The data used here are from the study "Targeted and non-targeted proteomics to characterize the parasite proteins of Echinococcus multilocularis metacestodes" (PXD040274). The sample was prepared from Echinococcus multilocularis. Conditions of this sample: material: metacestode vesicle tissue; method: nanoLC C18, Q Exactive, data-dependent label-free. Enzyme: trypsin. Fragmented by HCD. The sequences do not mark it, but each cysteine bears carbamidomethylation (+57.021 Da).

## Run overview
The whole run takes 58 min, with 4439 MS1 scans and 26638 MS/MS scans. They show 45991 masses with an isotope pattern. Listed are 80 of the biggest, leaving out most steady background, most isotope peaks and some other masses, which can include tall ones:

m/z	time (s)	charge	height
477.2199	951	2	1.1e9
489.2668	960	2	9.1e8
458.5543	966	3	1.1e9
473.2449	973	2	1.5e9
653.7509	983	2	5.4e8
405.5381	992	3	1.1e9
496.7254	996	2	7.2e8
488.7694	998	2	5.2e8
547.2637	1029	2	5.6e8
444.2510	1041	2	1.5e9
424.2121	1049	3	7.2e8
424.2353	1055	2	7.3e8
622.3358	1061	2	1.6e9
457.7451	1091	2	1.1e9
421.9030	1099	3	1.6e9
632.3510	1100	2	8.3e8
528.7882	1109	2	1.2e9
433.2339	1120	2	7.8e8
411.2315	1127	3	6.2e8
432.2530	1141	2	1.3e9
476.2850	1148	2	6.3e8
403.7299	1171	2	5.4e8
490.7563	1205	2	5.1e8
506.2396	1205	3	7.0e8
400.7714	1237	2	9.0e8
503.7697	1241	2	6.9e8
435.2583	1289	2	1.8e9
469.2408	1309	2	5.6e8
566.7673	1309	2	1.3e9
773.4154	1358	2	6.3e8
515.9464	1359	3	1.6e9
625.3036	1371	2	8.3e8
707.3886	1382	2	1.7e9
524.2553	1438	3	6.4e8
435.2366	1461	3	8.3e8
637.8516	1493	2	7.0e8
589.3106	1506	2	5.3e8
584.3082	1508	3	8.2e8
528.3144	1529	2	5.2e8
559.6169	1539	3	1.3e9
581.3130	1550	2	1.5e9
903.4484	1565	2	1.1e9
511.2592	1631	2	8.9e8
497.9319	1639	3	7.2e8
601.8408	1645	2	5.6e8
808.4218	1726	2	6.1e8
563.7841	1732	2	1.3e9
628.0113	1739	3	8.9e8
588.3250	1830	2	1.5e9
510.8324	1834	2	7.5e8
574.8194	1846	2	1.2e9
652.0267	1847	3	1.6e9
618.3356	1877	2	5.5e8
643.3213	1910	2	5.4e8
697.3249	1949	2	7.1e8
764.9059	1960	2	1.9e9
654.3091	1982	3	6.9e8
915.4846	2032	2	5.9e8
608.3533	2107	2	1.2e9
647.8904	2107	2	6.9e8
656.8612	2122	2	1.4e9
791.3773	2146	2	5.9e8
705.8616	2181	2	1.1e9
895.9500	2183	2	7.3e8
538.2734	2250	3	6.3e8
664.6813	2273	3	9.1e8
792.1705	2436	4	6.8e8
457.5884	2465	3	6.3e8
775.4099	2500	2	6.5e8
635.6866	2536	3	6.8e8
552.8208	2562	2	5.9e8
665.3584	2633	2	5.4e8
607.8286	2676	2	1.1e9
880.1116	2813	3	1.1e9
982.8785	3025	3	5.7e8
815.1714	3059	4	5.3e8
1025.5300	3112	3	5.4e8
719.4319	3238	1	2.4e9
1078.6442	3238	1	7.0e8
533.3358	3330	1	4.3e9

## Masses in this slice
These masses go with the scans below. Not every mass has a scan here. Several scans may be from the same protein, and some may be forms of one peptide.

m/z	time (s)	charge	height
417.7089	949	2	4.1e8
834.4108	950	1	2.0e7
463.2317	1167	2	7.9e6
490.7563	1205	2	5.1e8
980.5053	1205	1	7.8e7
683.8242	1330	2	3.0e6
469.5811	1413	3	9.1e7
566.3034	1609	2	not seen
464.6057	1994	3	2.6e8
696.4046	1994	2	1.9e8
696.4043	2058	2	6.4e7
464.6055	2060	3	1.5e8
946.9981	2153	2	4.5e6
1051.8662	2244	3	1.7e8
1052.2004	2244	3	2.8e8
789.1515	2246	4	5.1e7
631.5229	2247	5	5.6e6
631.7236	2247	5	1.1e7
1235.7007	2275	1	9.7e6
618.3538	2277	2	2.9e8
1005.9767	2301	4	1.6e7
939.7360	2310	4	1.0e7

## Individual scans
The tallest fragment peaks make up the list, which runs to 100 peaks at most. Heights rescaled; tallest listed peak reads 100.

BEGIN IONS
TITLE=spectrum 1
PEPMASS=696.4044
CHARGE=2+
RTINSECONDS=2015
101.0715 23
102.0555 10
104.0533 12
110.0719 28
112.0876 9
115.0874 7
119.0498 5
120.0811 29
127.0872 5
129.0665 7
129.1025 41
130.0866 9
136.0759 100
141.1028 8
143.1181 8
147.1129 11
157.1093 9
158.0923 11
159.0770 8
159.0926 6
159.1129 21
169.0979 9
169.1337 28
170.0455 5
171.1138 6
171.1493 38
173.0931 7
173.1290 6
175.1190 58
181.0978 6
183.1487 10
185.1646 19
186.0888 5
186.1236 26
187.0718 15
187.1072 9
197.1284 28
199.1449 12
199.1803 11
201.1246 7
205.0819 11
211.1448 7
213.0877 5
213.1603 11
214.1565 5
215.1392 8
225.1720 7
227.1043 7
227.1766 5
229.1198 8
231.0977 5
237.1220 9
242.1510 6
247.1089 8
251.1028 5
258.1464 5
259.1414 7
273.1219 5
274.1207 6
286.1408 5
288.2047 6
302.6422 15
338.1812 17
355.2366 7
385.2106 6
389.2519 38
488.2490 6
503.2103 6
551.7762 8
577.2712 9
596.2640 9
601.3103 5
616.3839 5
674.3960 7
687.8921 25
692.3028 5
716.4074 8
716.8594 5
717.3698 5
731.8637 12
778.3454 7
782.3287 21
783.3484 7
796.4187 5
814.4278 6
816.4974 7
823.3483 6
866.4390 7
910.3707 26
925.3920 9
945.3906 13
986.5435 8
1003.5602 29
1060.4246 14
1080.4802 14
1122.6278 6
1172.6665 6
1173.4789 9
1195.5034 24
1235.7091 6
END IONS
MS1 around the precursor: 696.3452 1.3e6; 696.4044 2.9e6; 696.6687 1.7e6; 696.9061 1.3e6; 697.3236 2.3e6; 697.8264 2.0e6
Candidate peptides: {"RLFGVTTLDITR": "90%"}
Protein: Malate dehydrogenase (EmuJ_001185000, A0A068Y0L2)
What each peak is: y(1) at 175.1190 | y(3) at 389.2519 | y(10) at 1122.6278 | y(11) at 1235.7091 | b(6) at 674.3960 | b(9) at 1003.5602 | y(1)-18 at 157.1093 | y(1)-17 at 158.0923 | y(2)-17 at 259.1414 | b(9)-17 at 986.5435 | parent-17^2 at 687.8921 | imm(R-17) at 112.0876 | imm(F) at 120.0811

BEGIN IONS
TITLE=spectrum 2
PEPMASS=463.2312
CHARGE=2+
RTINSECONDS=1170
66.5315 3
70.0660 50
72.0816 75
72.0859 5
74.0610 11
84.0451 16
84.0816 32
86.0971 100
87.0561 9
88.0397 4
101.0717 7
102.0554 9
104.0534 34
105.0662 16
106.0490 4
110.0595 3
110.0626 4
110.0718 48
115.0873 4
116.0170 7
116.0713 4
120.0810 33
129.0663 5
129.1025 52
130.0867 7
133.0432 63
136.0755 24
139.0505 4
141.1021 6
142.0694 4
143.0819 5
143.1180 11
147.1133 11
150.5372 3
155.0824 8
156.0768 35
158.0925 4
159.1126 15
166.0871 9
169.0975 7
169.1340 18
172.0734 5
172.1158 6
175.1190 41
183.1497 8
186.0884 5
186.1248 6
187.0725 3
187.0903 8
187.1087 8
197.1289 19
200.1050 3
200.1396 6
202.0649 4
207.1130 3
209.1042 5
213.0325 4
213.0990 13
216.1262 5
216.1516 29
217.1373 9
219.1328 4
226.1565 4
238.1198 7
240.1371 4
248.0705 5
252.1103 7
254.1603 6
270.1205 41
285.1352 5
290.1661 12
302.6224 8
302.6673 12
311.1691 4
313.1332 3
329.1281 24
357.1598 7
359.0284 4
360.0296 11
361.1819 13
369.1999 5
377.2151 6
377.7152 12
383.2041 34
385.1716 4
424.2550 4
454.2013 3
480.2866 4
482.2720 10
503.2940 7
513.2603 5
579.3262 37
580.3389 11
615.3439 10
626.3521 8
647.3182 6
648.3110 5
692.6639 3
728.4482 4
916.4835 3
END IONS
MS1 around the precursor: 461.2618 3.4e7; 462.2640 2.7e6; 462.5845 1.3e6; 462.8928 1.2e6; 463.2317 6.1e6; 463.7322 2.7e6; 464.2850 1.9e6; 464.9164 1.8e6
Candidate peptides: {"VSCPVIGGH": "99%"}
Protein: Malate dehydrogenase (EmuJ_001185000, A0A068Y0L2)
What each peak is: y(1) at 156.0768 | y(2) at 213.0990 | y(3) at 270.1205 | y(4) at 383.2041 | y(5) at 482.2720 | y(6) at 579.3262 | y(6)^2 at 290.1661 | b(2) at 187.1087 | y(3)-18 at 252.1103 | b(2)-18 at 169.0975 | b(3)-18 at 329.1281 | a(2) at 159.1126 | CPV internal at 357.1598 | PVIGG internal at 424.2550 | imm(P) at 70.0660 | imm(V) at 72.0816 | imm(L/I) at 86.0971 | imm(H) at 110.0718 | imm(C(cam)) at 133.0432

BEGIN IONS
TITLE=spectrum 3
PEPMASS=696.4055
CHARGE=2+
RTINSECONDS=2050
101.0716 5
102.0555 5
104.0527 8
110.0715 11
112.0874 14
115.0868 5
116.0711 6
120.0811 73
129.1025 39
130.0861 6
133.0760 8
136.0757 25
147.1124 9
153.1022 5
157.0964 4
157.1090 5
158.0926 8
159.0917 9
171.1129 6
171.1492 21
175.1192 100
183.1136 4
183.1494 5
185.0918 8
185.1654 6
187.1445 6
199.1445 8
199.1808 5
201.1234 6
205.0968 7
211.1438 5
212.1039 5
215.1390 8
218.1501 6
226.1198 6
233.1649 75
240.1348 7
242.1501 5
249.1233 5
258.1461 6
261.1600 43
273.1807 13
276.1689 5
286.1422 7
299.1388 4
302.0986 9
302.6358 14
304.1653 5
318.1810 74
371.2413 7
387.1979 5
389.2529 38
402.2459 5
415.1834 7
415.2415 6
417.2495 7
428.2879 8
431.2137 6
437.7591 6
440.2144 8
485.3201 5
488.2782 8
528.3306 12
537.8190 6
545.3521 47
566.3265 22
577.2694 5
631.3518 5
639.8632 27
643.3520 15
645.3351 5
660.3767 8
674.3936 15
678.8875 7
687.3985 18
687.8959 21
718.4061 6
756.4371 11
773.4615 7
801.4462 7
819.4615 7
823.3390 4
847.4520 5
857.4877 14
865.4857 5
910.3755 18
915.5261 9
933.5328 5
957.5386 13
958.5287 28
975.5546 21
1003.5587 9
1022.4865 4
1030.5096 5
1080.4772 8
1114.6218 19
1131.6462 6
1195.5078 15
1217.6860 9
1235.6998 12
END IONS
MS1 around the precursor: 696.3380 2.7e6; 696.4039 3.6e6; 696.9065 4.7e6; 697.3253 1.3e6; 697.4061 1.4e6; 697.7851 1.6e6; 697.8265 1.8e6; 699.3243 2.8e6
Same neutral mass and time as scan 1, whose b(6), b(9), y(3) and y(11) recur. So this is probably the same peptide, though this scan can't settle it alone.
Candidate peptides: unassigned

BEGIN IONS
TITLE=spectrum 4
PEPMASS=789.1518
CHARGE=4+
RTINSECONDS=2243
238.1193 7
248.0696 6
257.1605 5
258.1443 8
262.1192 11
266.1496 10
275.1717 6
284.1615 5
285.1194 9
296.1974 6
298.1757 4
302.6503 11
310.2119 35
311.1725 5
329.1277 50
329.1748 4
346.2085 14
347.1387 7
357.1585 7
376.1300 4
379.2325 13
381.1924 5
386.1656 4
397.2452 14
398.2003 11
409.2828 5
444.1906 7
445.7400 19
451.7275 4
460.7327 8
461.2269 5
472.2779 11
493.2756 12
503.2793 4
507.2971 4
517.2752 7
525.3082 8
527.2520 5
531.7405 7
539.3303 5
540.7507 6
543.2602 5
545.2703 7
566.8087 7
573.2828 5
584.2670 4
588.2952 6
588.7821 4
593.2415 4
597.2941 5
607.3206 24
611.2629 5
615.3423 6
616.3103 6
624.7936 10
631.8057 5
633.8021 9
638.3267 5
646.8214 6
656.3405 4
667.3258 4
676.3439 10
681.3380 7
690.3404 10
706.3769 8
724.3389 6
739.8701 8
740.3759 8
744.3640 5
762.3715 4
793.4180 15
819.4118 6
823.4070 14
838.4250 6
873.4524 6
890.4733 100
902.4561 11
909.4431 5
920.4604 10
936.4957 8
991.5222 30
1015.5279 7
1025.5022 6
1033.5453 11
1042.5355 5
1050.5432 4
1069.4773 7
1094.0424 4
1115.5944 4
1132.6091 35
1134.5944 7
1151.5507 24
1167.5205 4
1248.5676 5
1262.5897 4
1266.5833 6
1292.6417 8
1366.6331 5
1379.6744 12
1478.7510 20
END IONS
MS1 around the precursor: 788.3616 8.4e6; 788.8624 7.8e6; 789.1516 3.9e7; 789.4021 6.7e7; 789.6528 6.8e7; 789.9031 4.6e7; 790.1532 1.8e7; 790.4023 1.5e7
Candidate peptides: {"VSCPVIGGHSGNTIVPVLSQCTPSVNFAQK": "99%"}
Protein: Malate dehydrogenase (EmuJ_001185000, A0A068Y0L2)
What each peak is: y(2) at 275.1717 | y(3) at 346.2085 | y(4) at 493.2756 | y(5) at 607.3206 | y(7) at 793.4180 | y(8) at 890.4733 | y(8)^2 at 445.7400 | y(9) at 991.5222 | y(10) at 1151.5507 | y(12) at 1366.6331 | y(13)^2 at 740.3759 | y(15)^2 at 838.4250 | y(27)^3 at 936.4957 | b(3) at 347.1387 | b(4) at 444.1906 | b(5) at 543.2602 | b(6) at 656.3405 | b(13) at 1266.5833 | b(13)^2 at 633.8021 | b(14) at 1379.6744 | b(14)^2 at 690.3404 | b(15) at 1478.7510 | b(15)^2 at 739.8701 | y(2)-18 at 257.1605 | y(2)-17 at 258.1443 | y(8)-17 at 873.4524 | y(11)-17 at 1262.5897 | b(3)-18 at 329.1277 | b(6)-18 at 638.3267 | b(13)-18 at 1248.5676 | b(13)-18^2 at 624.7936 | b(14)-18^2 at 681.3380 | SC internal at 248.0696 | NF internal at 262.1192 | PSV-18 internal at 266.1496 | PSV internal at 284.1615 | VPV internal at 296.1974 | PVI internal at 310.2119 | CPV internal at 357.1585 | SQC internal at 376.1300 | PVLS internal at 397.2452 | PSVN internal at 398.2003 | IVPV internal at 409.2828 | PSVNF internal at 545.2703 | PSVNFA internal at 616.3103

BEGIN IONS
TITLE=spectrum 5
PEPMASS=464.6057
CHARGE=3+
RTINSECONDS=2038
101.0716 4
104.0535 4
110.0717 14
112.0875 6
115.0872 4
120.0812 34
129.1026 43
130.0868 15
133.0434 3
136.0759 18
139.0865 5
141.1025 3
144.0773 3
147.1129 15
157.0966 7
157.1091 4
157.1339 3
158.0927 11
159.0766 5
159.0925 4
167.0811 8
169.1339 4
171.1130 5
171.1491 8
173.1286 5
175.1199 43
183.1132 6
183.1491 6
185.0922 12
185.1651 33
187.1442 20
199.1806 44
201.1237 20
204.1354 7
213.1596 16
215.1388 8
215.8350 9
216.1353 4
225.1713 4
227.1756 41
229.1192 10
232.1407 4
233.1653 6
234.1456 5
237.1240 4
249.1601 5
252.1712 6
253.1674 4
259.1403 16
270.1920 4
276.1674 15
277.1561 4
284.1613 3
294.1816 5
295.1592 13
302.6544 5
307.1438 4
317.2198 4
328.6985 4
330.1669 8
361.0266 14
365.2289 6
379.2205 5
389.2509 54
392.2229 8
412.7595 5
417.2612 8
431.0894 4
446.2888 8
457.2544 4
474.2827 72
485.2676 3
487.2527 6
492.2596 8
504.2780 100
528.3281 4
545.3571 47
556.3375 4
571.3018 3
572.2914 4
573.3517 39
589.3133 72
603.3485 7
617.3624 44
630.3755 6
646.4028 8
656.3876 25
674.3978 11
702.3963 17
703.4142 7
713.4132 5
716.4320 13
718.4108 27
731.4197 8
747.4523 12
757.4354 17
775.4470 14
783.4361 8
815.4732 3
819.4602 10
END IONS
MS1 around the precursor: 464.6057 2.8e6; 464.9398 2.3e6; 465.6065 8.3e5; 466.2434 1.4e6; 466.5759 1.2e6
The same neutral mass as scan 1, in a different charge state and at about the same time. Shared peaks include scan 1's b(6), y(1) and y(3).
Candidate peptides: {"RLFGVTTLDITR": "99%"}
Protein: Malate dehydrogenase (EmuJ_001185000, A0A068Y0L2)
What each peak is: y(1) at 175.1199 | y(2) at 276.1674 | y(3) at 389.2509 | y(4) at 504.2780 | y(5) at 617.3624 | y(6) at 718.4108 | y(7) at 819.4602 | b(2) at 270.1920 | b(3) at 417.2612 | b(4) at 474.2827 | b(5) at 573.3517 | b(6) at 674.3978 | b(7) at 775.4470 | y(1)-18 at 157.1091 | y(1)-17 at 158.0927 | y(2)-17 at 259.1403 | y(4)-17 at 487.2527 | b(2)-17 at 253.1674 | b(4)-17 at 457.2544 | b(6)-18 at 656.3876 | b(6)-18^2 at 328.6985 | b(7)-18 at 757.4354 | b(7)-18^2 at 379.2205 | a(4) at 446.2888 | a(5) at 545.3571 | a(6) at 646.4028 | a(7) at 747.4523 | GV-28 internal at 129.1026 | GV internal at 157.0966 | VT-28 internal at 173.1286 | VT-18 internal at 183.1132 | TL-28 internal at 187.1442 | VT internal at 201.1237 | TL internal at 215.1388 | LD internal at 229.1192 | TLD internal at 330.1669 | imm(R-17) at 112.0875 | imm(F) at 120.0812

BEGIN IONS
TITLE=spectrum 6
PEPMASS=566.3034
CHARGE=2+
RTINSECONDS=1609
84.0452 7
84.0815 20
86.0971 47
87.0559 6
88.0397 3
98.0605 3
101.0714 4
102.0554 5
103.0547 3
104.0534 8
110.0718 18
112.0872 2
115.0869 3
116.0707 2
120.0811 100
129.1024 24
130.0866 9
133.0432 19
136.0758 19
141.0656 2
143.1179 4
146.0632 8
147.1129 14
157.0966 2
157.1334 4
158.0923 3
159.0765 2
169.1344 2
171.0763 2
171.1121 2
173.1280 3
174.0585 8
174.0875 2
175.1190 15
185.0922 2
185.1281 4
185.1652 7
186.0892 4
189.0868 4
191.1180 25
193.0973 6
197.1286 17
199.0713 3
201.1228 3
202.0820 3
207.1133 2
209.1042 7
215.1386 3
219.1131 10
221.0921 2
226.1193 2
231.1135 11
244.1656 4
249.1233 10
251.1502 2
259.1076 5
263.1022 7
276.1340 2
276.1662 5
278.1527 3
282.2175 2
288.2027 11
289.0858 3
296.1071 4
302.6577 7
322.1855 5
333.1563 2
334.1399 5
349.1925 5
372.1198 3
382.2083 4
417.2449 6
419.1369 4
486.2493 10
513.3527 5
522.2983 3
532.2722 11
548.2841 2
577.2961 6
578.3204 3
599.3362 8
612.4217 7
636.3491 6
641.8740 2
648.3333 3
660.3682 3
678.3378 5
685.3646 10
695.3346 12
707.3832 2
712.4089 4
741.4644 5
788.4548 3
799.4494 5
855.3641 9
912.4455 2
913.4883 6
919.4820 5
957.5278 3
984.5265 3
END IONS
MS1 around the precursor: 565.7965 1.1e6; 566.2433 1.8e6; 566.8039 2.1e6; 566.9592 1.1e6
Candidate peptides: {"FANSLLHAMK": "99%"}
Protein: Malate dehydrogenase (EmuJ_001185000, A0A068Y0L2)
What each peak is: y(1) at 147.1129 | y(2) at 278.1527 | y(3) at 349.1925 | y(4) at 486.2493 | y(5) at 599.3362 | y(6) at 712.4089 | y(7) at 799.4494 | y(8) at 913.4883 | y(9) at 984.5265 | b(2) at 219.1131 | b(3) at 333.1563 | y(1)-18 at 129.1024 | y(1)-17 at 130.0866 | a(2) at 191.1180 | LHA internal at 322.1855 | imm(K-17) at 84.0815 | imm(L/I) at 86.0971 | imm(N) at 87.0559 | imm(M) at 104.0534 | imm(H) at 110.0718 | imm(F) at 120.0811
Probable second peptide in the scan: EFCYDEIR/2 at m/z 566.24, with y(1) at 175.1190 | y(2) at 288.2027 | y(3) at 417.2449 | y(4) at 532.2722 | y(5) at 695.3346 | y(6) at 855.3641

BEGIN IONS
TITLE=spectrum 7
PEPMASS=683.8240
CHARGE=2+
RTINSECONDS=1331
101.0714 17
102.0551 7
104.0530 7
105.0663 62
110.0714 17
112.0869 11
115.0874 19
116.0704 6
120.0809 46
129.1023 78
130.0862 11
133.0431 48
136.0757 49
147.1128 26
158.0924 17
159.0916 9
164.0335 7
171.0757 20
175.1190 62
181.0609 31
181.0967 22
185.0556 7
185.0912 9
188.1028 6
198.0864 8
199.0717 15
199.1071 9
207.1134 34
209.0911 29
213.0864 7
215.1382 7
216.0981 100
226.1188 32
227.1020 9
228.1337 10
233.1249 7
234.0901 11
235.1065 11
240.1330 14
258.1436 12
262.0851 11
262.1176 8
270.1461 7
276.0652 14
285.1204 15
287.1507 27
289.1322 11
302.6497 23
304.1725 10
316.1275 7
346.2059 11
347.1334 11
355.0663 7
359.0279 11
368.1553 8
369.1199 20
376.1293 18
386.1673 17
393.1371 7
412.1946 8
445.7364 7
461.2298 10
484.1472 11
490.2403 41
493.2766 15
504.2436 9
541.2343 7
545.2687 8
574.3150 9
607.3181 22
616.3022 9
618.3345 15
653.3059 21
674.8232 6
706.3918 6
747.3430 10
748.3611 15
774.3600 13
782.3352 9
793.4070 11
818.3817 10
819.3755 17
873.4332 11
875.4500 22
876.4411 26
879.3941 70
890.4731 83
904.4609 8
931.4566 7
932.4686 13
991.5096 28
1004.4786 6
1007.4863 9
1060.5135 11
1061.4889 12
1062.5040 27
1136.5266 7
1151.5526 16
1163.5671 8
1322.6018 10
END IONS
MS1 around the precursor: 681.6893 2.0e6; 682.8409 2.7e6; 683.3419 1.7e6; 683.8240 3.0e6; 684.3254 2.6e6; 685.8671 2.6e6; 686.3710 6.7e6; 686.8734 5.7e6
Relative to scan 4, the neutral mass is about 1786.94 Da lighter. Shared peaks include that scan's y(3), y(4), y(5), y(7), y(8), y(8)^2, y(9) and y(10).
Candidate peptides: {"SQCTPSVNFAQK": "99%"}
Protein: Malate dehydrogenase (EmuJ_001185000, A0A068Y0L2)
What each peak is: y(1) at 147.1128 | y(3) at 346.2059 | y(4) at 493.2766 | y(5) at 607.3181 | y(6) at 706.3918 | y(7) at 793.4070 | y(8) at 890.4731 | y(8)^2 at 445.7364 | y(9) at 991.5096 | y(10) at 1151.5526 | b(2) at 216.0981 | b(3) at 376.1293 | y(1)-18 at 129.1023 | y(1)-17 at 130.0862 | y(2)-17 at 258.1436 | y(8)-17 at 873.4332 | b(2)-18 at 198.0864 | b(2)-17 at 199.0717 | a(2) at 188.1028 | parent-18^2 at 674.8232 | PSVNF internal at 545.2687 | imm(Q) at 101.0714 | imm(F) at 120.0809 | imm(C(cam)) at 133.0431

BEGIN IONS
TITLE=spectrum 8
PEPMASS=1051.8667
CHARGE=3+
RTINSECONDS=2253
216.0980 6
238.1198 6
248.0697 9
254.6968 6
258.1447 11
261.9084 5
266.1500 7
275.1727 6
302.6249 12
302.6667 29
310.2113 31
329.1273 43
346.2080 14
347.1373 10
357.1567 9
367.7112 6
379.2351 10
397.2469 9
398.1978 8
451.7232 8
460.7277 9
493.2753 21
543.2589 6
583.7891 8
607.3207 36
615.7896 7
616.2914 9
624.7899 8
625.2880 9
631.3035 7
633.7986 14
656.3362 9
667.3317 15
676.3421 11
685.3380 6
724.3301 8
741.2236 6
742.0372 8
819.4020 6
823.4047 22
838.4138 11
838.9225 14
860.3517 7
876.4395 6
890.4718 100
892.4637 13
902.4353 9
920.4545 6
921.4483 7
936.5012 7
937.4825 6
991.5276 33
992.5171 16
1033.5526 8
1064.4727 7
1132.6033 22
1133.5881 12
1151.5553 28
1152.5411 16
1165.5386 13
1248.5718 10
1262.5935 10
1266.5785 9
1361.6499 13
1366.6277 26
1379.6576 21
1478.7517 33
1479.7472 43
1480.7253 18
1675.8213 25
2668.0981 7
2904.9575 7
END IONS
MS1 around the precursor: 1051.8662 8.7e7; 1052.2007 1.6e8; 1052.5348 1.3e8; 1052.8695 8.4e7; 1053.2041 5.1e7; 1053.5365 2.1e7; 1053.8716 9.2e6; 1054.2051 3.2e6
Same neutral mass as scan 4, at another charge and at about the same time. Recurring here: that scan's y(3), y(4), y(5), y(8), y(9), y(10), y(12) and y(15)^2.
Candidate peptides: {"VSCPVIGGHSGNTIVPVLSQCTPSVNFAQK": "99%"}
Protein: Malate dehydrogenase (EmuJ_001185000, A0A068Y0L2)
What each peak is: y(2) at 275.1727 | y(3) at 346.2080 | y(4) at 493.2753 | y(5) at 607.3207 | y(8) at 890.4718 | y(9) at 991.5276 | y(10) at 1151.5553 | y(12) at 1366.6277 | y(13) at 1479.7472 | y(15) at 1675.8213 | y(15)^2 at 838.4138 | b(3) at 347.1373 | b(5) at 543.2589 | b(6) at 656.3362 | b(12) at 1165.5386 | b(13) at 1266.5785 | b(13)^2 at 633.7986 | b(14) at 1379.6576 | b(15) at 1478.7517 | y(2)-17 at 258.1447 | y(11)-17 at 1262.5935 | y(11)-18^2 at 631.3035 | b(3)-18 at 329.1273 | b(13)-18 at 1248.5718 | b(13)-18^2 at 624.7899 | b(13)-17^2 at 625.2880 | b(14)-18 at 1361.6499 | NT internal at 216.0980 | SC internal at 248.0697 | PVI internal at 310.2113 | CPV internal at 357.1567 | PVLS internal at 397.2469 | y(15)^2 iso1 at 838.9225

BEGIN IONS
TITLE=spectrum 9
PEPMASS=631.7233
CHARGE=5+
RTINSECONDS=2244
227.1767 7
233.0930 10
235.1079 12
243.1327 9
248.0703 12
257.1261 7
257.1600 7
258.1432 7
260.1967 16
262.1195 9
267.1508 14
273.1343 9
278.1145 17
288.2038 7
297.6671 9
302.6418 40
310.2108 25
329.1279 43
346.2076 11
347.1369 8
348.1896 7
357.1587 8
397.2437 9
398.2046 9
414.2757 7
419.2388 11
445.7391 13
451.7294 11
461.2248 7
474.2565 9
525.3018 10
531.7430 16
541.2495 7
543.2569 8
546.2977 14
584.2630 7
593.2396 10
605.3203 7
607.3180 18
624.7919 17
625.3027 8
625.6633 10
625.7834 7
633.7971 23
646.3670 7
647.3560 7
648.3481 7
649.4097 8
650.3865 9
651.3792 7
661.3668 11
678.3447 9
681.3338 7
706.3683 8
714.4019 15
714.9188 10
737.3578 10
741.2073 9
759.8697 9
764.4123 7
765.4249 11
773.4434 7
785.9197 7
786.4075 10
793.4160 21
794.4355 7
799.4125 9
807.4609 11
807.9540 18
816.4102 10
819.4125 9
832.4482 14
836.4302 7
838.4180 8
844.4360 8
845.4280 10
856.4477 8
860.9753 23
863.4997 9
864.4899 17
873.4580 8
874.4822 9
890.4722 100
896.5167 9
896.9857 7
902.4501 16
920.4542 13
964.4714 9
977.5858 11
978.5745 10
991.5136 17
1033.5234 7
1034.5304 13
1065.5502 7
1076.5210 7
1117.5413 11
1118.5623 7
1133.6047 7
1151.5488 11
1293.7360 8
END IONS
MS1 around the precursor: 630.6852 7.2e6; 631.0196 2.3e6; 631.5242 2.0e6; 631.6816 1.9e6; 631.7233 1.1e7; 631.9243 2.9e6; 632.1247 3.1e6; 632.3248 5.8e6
Candidate peptides: {"VSCPVIGGHSGNTIVPVLSQCTPSVNFAQK via the M+1 peak": "90%"}
Protein: Malate dehydrogenase (EmuJ_001185000, A0A068Y0L2)
What each peak is: y(3) at 346.2076 | y(5) at 607.3180 | y(7) at 793.4160 | y(8) at 890.4722 | y(8)^2 at 445.7391 | y(9) at 991.5136 | y(10) at 1151.5488 | y(15)^2 at 838.4180 | b(3) at 347.1369 | b(5) at 543.2569 | b(13)^2 at 633.7971 | y(2)-18 at 257.1600 | y(2)-17 at 258.1432 | b(3)-18 at 329.1279 | b(13)-18^2 at 624.7919 | b(14)-18^2 at 681.3338 | PVI internal at 310.2108 | CPV internal at 357.1587 | PVLS internal at 397.2437 | PSVN internal at 398.2046 | PVLSQ internal at 525.3018

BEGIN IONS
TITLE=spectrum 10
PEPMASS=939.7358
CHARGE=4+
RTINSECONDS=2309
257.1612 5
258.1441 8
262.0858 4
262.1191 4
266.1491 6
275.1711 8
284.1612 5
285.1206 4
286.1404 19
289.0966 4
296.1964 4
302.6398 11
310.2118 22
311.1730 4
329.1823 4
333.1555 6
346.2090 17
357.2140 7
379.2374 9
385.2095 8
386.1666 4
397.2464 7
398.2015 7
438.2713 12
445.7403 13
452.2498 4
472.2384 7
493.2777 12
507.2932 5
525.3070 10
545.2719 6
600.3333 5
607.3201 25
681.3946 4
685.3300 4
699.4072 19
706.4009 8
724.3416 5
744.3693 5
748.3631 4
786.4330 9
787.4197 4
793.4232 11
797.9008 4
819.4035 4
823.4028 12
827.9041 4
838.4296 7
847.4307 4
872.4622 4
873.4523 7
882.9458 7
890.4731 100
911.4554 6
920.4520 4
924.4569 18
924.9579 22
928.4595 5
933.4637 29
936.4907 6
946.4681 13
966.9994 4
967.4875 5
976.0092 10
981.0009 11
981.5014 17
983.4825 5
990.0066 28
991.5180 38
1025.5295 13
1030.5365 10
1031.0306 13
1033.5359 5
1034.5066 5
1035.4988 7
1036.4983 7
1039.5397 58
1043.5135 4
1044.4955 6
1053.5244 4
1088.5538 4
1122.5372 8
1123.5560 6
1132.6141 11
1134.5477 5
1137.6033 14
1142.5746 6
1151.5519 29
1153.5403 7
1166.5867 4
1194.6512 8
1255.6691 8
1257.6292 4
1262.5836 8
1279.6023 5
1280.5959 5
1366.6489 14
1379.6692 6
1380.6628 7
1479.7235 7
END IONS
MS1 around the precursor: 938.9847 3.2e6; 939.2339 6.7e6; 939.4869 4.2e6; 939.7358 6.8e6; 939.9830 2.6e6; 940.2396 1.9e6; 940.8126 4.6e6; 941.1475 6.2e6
Candidate peptides: {"GLDVSKVSCPVIGGHSGNTIVPVLSQCTPSVNFAQK via the M+3 peak": "99%"}
Protein: Malate dehydrogenase (EmuJ_001185000, A0A068Y0L2)
What each peak is: y(2) at 275.1711 | y(3) at 346.2090 | y(4) at 493.2777 | y(5) at 607.3201 | y(6) at 706.4009 | y(7) at 793.4232 | y(8) at 890.4731 | y(8)^2 at 445.7403 | y(9) at 991.5180 | y(10) at 1151.5519 | y(11) at 1279.6023 | y(12) at 1366.6489 | y(13) at 1479.7235 | y(15)^2 at 838.4296 | y(27)^3 at 936.4907 | b(3) at 286.1404 | b(4) at 385.2095 | b(5) at 472.2384 | b(6) at 600.3333 | b(7) at 699.4072 | b(8) at 786.4330 | b(9) at 946.4681 | b(10) at 1043.5135 | b(11) at 1142.5746 | b(12) at 1255.6691 | b(18)^2 at 882.9458 | b(19)^2 at 933.4637 | b(20)^2 at 990.0066 | b(21)^2 at 1039.5397 | b(23)^2 at 1137.6033 | y(2)-18 at 257.1612 | y(3)-17 at 329.1823 | y(8)-18 at 872.4622 | y(8)-17 at 873.4523 | y(11)-17 at 1262.5836 | b(7)-18 at 681.3946 | b(9)-18 at 928.4595 | b(19)-18^2 at 924.4569 | b(19)-17^2 at 924.9579 | b(20)-18^2 at 981.0009 | b(20)-17^2 at 981.5014 | b(21)-18^2 at 1030.5365 | b(21)-17^2 at 1031.0306 | a(3) at 258.1441 | a(4) at 357.2140 | CT internal at 262.0858 | NF internal at 262.1191 | PSV-18 internal at 266.1491 | PSV internal at 284.1612 | QC internal at 289.0966 | VPV internal at 296.1964 | PVI internal at 310.2118 | NFA internal at 333.1555 | PVLS internal at 397.2464 | PSVN internal at 398.2015 | PVLSQ internal at 525.3070 | PSVNF internal at 545.2719 | PVLSQC internal at 685.3300 | y(11) iso1 at 1280.5959

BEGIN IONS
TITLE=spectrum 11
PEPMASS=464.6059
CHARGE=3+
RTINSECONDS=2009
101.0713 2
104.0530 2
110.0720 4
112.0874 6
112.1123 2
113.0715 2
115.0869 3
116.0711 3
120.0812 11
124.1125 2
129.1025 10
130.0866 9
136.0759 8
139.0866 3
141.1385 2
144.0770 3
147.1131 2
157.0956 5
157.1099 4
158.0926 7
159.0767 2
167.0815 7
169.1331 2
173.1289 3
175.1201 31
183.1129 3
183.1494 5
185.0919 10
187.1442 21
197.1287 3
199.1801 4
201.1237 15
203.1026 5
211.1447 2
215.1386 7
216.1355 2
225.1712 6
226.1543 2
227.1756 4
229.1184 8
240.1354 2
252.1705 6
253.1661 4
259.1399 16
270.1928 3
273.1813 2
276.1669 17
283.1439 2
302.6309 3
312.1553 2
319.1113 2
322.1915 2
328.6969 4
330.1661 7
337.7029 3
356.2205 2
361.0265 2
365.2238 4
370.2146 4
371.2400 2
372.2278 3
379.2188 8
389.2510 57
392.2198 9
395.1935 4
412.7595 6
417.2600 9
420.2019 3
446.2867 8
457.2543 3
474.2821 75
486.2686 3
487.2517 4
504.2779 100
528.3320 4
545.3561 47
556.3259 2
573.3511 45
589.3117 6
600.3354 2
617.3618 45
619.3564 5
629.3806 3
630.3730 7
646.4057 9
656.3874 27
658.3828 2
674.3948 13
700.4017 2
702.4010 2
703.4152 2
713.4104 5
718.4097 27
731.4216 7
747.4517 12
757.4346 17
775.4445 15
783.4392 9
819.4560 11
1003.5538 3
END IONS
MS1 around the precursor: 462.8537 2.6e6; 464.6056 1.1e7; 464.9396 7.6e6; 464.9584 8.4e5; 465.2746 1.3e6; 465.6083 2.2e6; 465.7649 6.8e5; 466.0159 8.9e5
The same precursor as scan 5 and at about the same time. The peaks in common include scan 5's b(7), y(1), y(2), y(3), y(4), y(5), y(6) and y(7).
Candidate peptides: {"RLFGVTTLDITR": "99%"}
Protein: Malate dehydrogenase (EmuJ_001185000, A0A068Y0L2)
What each peak is: y(1) at 175.1201 | y(2) at 276.1669 | y(3) at 389.2510 | y(4) at 504.2779 | y(5) at 617.3618 | y(6) at 718.4097 | y(7) at 819.4560 | b(2) at 270.1928 | b(3) at 417.2600 | b(4) at 474.2821 | b(5) at 573.3511 | b(6) at 674.3948 | b(6)^2 at 337.7029 | b(7) at 775.4445 | b(9) at 1003.5538 | y(1)-18 at 157.1099 | y(1)-17 at 158.0926 | y(2)-17 at 259.1399 | y(3)-18 at 371.2400 | y(3)-17 at 372.2278 | y(4)-18 at 486.2686 | y(4)-17 at 487.2517 | y(5)-17 at 600.3354 | y(6)-18 at 700.4017 | b(2)-17 at 253.1661 | b(4)-17 at 457.2543 | b(5)-17 at 556.3259 | b(6)-18 at 656.3874 | b(6)-18^2 at 328.6969 | b(7)-18 at 757.4346 | b(7)-18^2 at 379.2188 | a(4) at 446.2867 | a(5) at 545.3561 | a(6) at 646.4057 | a(7) at 747.4517 | GV-28 internal at 129.1025 | GV internal at 157.0956 | VT-28 internal at 173.1289 | VT-18 internal at 183.1129 | TT-18 internal at 185.0919 | TL-28 internal at 187.1442 | TL-18 internal at 197.1287 | VT internal at 201.1237 | TT internal at 203.1026 | TL internal at 215.1386 | LD internal at 229.1184 | TLD-18 internal at 312.1553 | TLD internal at 330.1661 | imm(R-17) at 112.0874 | imm(F) at 120.0812

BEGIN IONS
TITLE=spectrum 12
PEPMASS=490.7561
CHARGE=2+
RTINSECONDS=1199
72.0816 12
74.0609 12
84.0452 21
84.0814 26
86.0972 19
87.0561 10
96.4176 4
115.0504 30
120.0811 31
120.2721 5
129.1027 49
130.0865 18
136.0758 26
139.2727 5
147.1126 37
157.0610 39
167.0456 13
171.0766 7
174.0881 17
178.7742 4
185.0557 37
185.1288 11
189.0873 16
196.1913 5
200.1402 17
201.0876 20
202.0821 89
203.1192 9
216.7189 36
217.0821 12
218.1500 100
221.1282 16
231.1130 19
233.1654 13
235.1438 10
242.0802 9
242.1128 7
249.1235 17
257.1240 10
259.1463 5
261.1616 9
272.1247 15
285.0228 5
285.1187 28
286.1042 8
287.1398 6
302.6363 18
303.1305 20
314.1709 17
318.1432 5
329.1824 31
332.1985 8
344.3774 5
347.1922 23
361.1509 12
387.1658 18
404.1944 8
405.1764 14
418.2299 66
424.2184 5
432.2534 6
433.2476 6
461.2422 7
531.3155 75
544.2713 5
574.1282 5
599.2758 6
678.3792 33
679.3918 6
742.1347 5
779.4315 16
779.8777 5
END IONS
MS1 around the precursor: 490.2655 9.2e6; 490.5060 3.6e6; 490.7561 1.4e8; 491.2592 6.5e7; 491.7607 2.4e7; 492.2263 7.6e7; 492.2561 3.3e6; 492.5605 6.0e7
Candidate peptides: {"SNTFIAEAK": "99%"}
Protein: Malate dehydrogenase (EmuJ_001185000, A0A068Y0L2)
What each peak is: y(1) at 147.1126 | y(2) at 218.1500 | y(3) at 347.1922 | y(4) at 418.2299 | y(5) at 531.3155 | y(6) at 678.3792 | y(7) at 779.4315 | b(2) at 202.0821 | b(3) at 303.1305 | y(1)-18 at 129.1027 | y(1)-17 at 130.0865 | y(2)-18 at 200.1402 | y(3)-18 at 329.1824 | b(2)-17 at 185.0557 | b(3)-18 at 285.1187 | b(3)-17 at 286.1042 | a(2) at 174.0881 | IA internal at 185.1288 | AE internal at 201.0876 | TF-28 internal at 221.1282 | TF-18 internal at 231.1130 | FI-28 internal at 233.1654 | TF internal at 249.1235 | FI internal at 261.1616 | AEA internal at 272.1247 | IAE internal at 314.1709 | FIA internal at 332.1985 | TFIA internal at 433.2476 | FIAE internal at 461.2422 | imm(T) at 74.0609 | imm(E-18) at 84.0452 | imm(K-17) at 84.0814 | imm(L/I) at 86.0972 | imm(N) at 87.0561 | imm(F) at 120.0811

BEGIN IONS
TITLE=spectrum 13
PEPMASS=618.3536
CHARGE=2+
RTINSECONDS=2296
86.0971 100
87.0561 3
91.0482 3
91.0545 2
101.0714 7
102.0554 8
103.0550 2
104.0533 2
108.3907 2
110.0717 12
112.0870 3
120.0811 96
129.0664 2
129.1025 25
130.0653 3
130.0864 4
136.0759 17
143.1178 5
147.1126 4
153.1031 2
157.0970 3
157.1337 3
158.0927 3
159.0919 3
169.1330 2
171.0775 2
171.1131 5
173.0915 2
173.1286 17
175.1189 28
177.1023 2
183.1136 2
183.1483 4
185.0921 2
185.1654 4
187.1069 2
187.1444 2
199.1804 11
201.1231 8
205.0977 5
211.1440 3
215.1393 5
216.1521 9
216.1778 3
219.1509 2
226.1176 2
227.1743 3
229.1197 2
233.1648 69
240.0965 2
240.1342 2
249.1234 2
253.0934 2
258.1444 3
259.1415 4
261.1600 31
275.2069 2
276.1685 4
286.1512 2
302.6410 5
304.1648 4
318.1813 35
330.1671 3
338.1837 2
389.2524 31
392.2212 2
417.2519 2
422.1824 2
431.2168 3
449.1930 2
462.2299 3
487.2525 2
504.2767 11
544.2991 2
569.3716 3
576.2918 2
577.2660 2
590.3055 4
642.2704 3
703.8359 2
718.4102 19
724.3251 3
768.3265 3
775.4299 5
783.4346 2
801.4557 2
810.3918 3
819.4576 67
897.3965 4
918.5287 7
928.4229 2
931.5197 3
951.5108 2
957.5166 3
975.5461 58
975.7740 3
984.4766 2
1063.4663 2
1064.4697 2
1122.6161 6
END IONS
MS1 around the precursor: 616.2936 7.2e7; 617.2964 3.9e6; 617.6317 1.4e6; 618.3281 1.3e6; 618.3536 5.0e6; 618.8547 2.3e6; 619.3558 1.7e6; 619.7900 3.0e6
Relative to scan 1, the neutral mass is about 156.10 Da lighter. Recurring here: scan 1's y(1), y(3) and y(10).
Candidate peptides: {"LFGVTTLDITR": "99%"}
Protein: Malate dehydrogenase (EmuJ_001185000, A0A068Y0L2)
What each peak is: y(1) at 175.1189 | y(2) at 276.1685 | y(3) at 389.2524 | y(4) at 504.2767 | y(6) at 718.4102 | y(7) at 819.4576 | y(8) at 918.5287 | y(9) at 975.5461 | y(10) at 1122.6161 | b(2) at 261.1600 | b(3) at 318.1813 | b(4) at 417.2519 | y(1)-17 at 158.0927 | y(2)-17 at 259.1415 | y(4)-17 at 487.2525 | a(2) at 233.1648 | GV-28 internal at 129.1025 | GV internal at 157.0970 | VT-28 internal at 173.1286 | FG-28 internal at 177.1023 | VT-18 internal at 183.1136 | TL-28 internal at 187.1444 | VT internal at 201.1231 | FG internal at 205.0977 | TL internal at 215.1393 | LD internal at 229.1197 | GVT-18 internal at 240.1342 | GVT internal at 258.1444 | FGV internal at 304.1648 | TLD internal at 330.1671 | TTLD internal at 431.2168 | imm(L/I) at 86.0971 | imm(R-17) at 112.0870 | imm(F) at 120.0811

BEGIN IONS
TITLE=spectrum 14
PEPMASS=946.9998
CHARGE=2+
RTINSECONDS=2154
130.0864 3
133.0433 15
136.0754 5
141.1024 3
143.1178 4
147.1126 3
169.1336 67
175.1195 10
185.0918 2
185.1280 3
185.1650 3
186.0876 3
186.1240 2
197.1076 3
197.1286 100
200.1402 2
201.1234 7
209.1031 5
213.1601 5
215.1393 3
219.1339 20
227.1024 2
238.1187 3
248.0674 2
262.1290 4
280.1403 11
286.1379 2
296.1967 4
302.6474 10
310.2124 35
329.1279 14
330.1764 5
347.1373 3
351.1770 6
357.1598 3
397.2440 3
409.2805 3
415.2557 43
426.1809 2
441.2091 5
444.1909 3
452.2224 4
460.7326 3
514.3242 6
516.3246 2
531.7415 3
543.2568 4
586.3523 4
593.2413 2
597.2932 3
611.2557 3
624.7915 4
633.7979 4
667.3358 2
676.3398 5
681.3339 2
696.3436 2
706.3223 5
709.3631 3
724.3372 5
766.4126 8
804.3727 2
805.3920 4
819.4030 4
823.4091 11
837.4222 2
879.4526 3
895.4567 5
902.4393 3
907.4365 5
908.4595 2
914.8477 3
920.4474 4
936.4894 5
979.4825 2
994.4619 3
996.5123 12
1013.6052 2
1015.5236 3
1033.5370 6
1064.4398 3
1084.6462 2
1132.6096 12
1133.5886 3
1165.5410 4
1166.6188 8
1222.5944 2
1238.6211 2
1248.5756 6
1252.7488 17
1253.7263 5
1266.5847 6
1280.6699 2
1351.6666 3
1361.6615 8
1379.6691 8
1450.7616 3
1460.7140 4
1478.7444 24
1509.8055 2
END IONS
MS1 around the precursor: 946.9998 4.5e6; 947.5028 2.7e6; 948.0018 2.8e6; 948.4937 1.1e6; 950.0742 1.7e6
Compared with scan 4, this peptide measures about 1260.59 Da lighter. Shared peaks include that scan's b(3), b(4), b(5), b(13), b(13)^2, b(14) and b(15).
Candidate peptides: {"VSCPVIGGHSGNTIVPVLS": "99%"}
Protein: Malate dehydrogenase (EmuJ_001185000, A0A068Y0L2)
What each peak is: y(2) at 219.1339 | y(4) at 415.2557 | y(5) at 514.3242 | b(3) at 347.1373 | b(4) at 444.1909 | b(5) at 543.2568 | b(9) at 907.4365 | b(10) at 994.4619 | b(12) at 1165.5410 | b(13) at 1266.5847 | b(13)^2 at 633.7979 | b(14) at 1379.6691 | b(15) at 1478.7444 | y(2)-18 at 201.1234 | y(4)-18 at 397.2440 | b(3)-18 at 329.1279 | b(4)-18 at 426.1809 | b(13)-18 at 1248.5756 | b(13)-18^2 at 624.7915 | b(14)-18 at 1361.6615 | b(14)-18^2 at 681.3339 | b(15)-18 at 1460.7140 | a(9) at 879.4526 | VPV internal at 296.1967 | PVI internal at 310.2124 | CPV internal at 357.1598 | IVPV internal at 409.2805 | imm(C(cam)) at 133.0433

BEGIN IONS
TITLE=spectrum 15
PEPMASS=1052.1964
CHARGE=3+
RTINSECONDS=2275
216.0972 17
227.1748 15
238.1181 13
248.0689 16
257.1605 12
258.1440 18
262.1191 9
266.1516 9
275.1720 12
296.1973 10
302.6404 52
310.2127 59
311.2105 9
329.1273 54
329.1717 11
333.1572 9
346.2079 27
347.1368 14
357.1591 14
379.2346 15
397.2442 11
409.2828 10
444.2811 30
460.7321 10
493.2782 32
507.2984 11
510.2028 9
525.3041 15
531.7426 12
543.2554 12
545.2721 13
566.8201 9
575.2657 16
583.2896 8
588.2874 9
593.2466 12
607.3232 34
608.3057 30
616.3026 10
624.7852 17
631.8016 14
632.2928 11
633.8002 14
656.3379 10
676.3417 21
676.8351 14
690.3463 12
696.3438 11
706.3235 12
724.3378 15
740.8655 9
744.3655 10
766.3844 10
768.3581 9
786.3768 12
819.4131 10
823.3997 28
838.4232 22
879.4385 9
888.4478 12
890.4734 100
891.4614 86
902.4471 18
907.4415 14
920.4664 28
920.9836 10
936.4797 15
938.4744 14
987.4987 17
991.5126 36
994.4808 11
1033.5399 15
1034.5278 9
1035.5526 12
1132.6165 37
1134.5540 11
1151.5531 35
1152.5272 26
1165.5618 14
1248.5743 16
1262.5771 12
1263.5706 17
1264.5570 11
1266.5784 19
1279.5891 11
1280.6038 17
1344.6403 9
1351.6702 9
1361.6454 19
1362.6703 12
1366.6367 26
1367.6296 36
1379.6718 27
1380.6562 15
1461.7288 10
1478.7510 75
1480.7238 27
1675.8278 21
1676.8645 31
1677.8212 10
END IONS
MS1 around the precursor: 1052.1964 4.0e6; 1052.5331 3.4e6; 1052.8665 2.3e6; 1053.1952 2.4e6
Compared with scan 8, the neutral mass is about 0.99 Da heavier. Shared peaks include scan 8's b(15), y(2), y(3), y(4), y(5), y(8), y(9) and y(10). Moved by the same mass: scan 8's y(12) to 1367.6296, y(13) to 1480.7238.
Candidate peptides: {"VSCPVIGGHSGNTIVPVLSQ[Deamidated]CTPSVNFAQK": "75%", "VSCPVIGGHSGNTIVPVLSQCTPSVN[Deamidated]FAQK": "20%"}
The site of the modification is ambiguous.
Protein: Malate dehydrogenase (EmuJ_001185000, A0A068Y0L2)
What each peak is under the best match: y(2) at 275.1720 | y(3) at 346.2079 | y(4) at 493.2782 | y(5) at 607.3232 | y(8) at 890.4734 | y(9) at 991.5126 | y(10) at 1151.5531 | y(11) at 1280.6038 | y(12) at 1367.6296 | y(13) at 1480.7238 | y(13)^2 at 740.8655 | y(15) at 1676.8645 | y(16)^2 at 888.4478 | b(3) at 347.1368 | b(5) at 543.2554 | b(6) at 656.3379 | b(9) at 907.4415 | b(10) at 994.4808 | b(12) at 1165.5618 | b(13) at 1266.5784 | b(13)^2 at 633.8002 | b(14) at 1379.6718 | b(14)^2 at 690.3463 | b(15) at 1478.7510 | y(2)-18 at 257.1605 | y(2)-17 at 258.1440 | y(11)-18 at 1262.5771 | y(11)-17 at 1263.5706 | y(11)-18^2 at 631.8016 | y(11)-17^2 at 632.2928 | y(16)-18^2 at 879.4385 | y(17)-17^2 at 936.4797 | b(3)-18 at 329.1273 | b(13)-18 at 1248.5743 | b(13)-18^2 at 624.7852 | b(14)-18 at 1361.6454 | b(14)-17 at 1362.6703 | b(15)-17 at 1461.7288 | NT internal at 216.0972 | SC internal at 248.0689 | NF internal at 262.1191 | VPV internal at 296.1973 | PVI internal at 310.2127 | NFA internal at 333.1572 | CPV internal at 357.1591 | PVLS internal at 397.2442 | IVPV internal at 409.2828 | PSVNF internal at 545.2721

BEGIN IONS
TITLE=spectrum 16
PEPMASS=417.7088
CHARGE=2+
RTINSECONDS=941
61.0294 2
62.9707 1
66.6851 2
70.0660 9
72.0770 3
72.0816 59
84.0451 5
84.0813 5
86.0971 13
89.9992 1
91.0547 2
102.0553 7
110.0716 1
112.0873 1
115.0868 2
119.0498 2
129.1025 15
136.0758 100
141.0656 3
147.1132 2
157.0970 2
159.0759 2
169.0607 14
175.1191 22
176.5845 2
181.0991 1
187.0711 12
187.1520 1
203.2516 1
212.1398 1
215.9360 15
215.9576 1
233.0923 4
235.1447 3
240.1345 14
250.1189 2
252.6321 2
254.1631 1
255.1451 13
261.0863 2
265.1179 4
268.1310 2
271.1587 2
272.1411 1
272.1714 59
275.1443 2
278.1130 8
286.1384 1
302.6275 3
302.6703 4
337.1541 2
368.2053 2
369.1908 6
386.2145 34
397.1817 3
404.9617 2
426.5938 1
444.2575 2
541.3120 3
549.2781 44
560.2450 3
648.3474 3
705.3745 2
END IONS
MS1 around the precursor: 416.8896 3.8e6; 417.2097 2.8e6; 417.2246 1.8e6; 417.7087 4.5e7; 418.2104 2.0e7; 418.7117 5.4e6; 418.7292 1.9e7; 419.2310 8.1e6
Candidate peptides: {"EGVYNPR": "99%"}
Protein: Malate dehydrogenase (EmuJ_001185000, A0A068Y0L2)
What each peak is: y(1) at 175.1191 | y(2) at 272.1714 | y(3) at 386.2145 | y(4) at 549.2781 | y(4)^2 at 275.1443 | y(5) at 648.3474 | y(6) at 705.3745 | b(2) at 187.0711 | b(3) at 286.1384 | y(2)-18 at 254.1631 | y(2)-17 at 255.1451 | y(3)-18 at 368.2053 | y(3)-17 at 369.1908 | b(2)-18 at 169.0607 | b(3)-18 at 268.1310 | a(1) at 102.0553 | a(2) at 159.0759 | GV-28 internal at 129.1025 | GV internal at 157.0970 | YN-28 internal at 250.1189 | YN internal at 278.1130 | imm(P) at 70.0660 | imm(V) at 72.0816 | imm(E-18) at 84.0451 | imm(R-17) at 112.0873 | imm(Y) at 136.0758

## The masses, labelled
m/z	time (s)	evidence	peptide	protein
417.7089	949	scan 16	EGVYNPR	Malate dehydrogenase (A0A068Y0L2)
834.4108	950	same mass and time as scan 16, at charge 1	EGVYNPR	Malate dehydrogenase (A0A068Y0L2)
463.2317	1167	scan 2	VSCPVIGGH	Malate dehydrogenase (A0A068Y0L2)
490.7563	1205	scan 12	SNTFIAEAK	Malate dehydrogenase (A0A068Y0L2)
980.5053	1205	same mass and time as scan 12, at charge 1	SNTFIAEAK	Malate dehydrogenase (A0A068Y0L2)
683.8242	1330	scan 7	SQCTPSVNFAQK	Malate dehydrogenase (A0A068Y0L2)
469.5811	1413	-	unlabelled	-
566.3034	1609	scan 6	FANSLLHAMK	Malate dehydrogenase (A0A068Y0L2)
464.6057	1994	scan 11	RLFGVTTLDITR	Malate dehydrogenase (A0A068Y0L2)
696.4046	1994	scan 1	RLFGVTTLDITR	Malate dehydrogenase (A0A068Y0L2)
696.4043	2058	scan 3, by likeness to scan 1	RLFGVTTLDITR	Malate dehydrogenase (A0A068Y0L2)
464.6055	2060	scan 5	RLFGVTTLDITR	Malate dehydrogenase (A0A068Y0L2)
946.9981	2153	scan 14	VSCPVIGGHSGNTIVPVLS	Malate dehydrogenase (A0A068Y0L2)
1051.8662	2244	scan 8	VSCPVIGGHSGNTIVPVLSQCTPSVNFAQK	Malate dehydrogenase (A0A068Y0L2)
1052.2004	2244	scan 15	VSCPVIGGHSGNTIVPVLSQ[Deamidated]CTPSVNFAQK (site uncertain)	Malate dehydrogenase (A0A068Y0L2)
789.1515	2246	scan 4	VSCPVIGGHSGNTIVPVLSQCTPSVNFAQK	Malate dehydrogenase (A0A068Y0L2)
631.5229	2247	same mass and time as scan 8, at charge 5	VSCPVIGGHSGNTIVPVLSQCTPSVNFAQK	Malate dehydrogenase (A0A068Y0L2)
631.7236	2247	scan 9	VSCPVIGGHSGNTIVPVLSQCTPSVNFAQK via the M+1 peak	Malate dehydrogenase (A0A068Y0L2)
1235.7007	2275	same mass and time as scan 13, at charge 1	LFGVTTLDITR	Malate dehydrogenase (A0A068Y0L2)
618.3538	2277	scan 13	LFGVTTLDITR	Malate dehydrogenase (A0A068Y0L2)
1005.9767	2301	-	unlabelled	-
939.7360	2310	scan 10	GLDVSKVSCPVIGGHSGNTIVPVLSQCTPSVNFAQK via the M+3 peak	Malate dehydrogenase (A0A068Y0L2)

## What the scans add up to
- Scans 1, 2, 4, 5, 6, 7, 8, 9, 10, 11, 12, 13, 14, 15 and 16: 10 peptides of Malate dehydrogenase (EmuJ_001185000, A0A068Y0L2). These scans cover residues 159-222 and 259-268 of its 338 residues.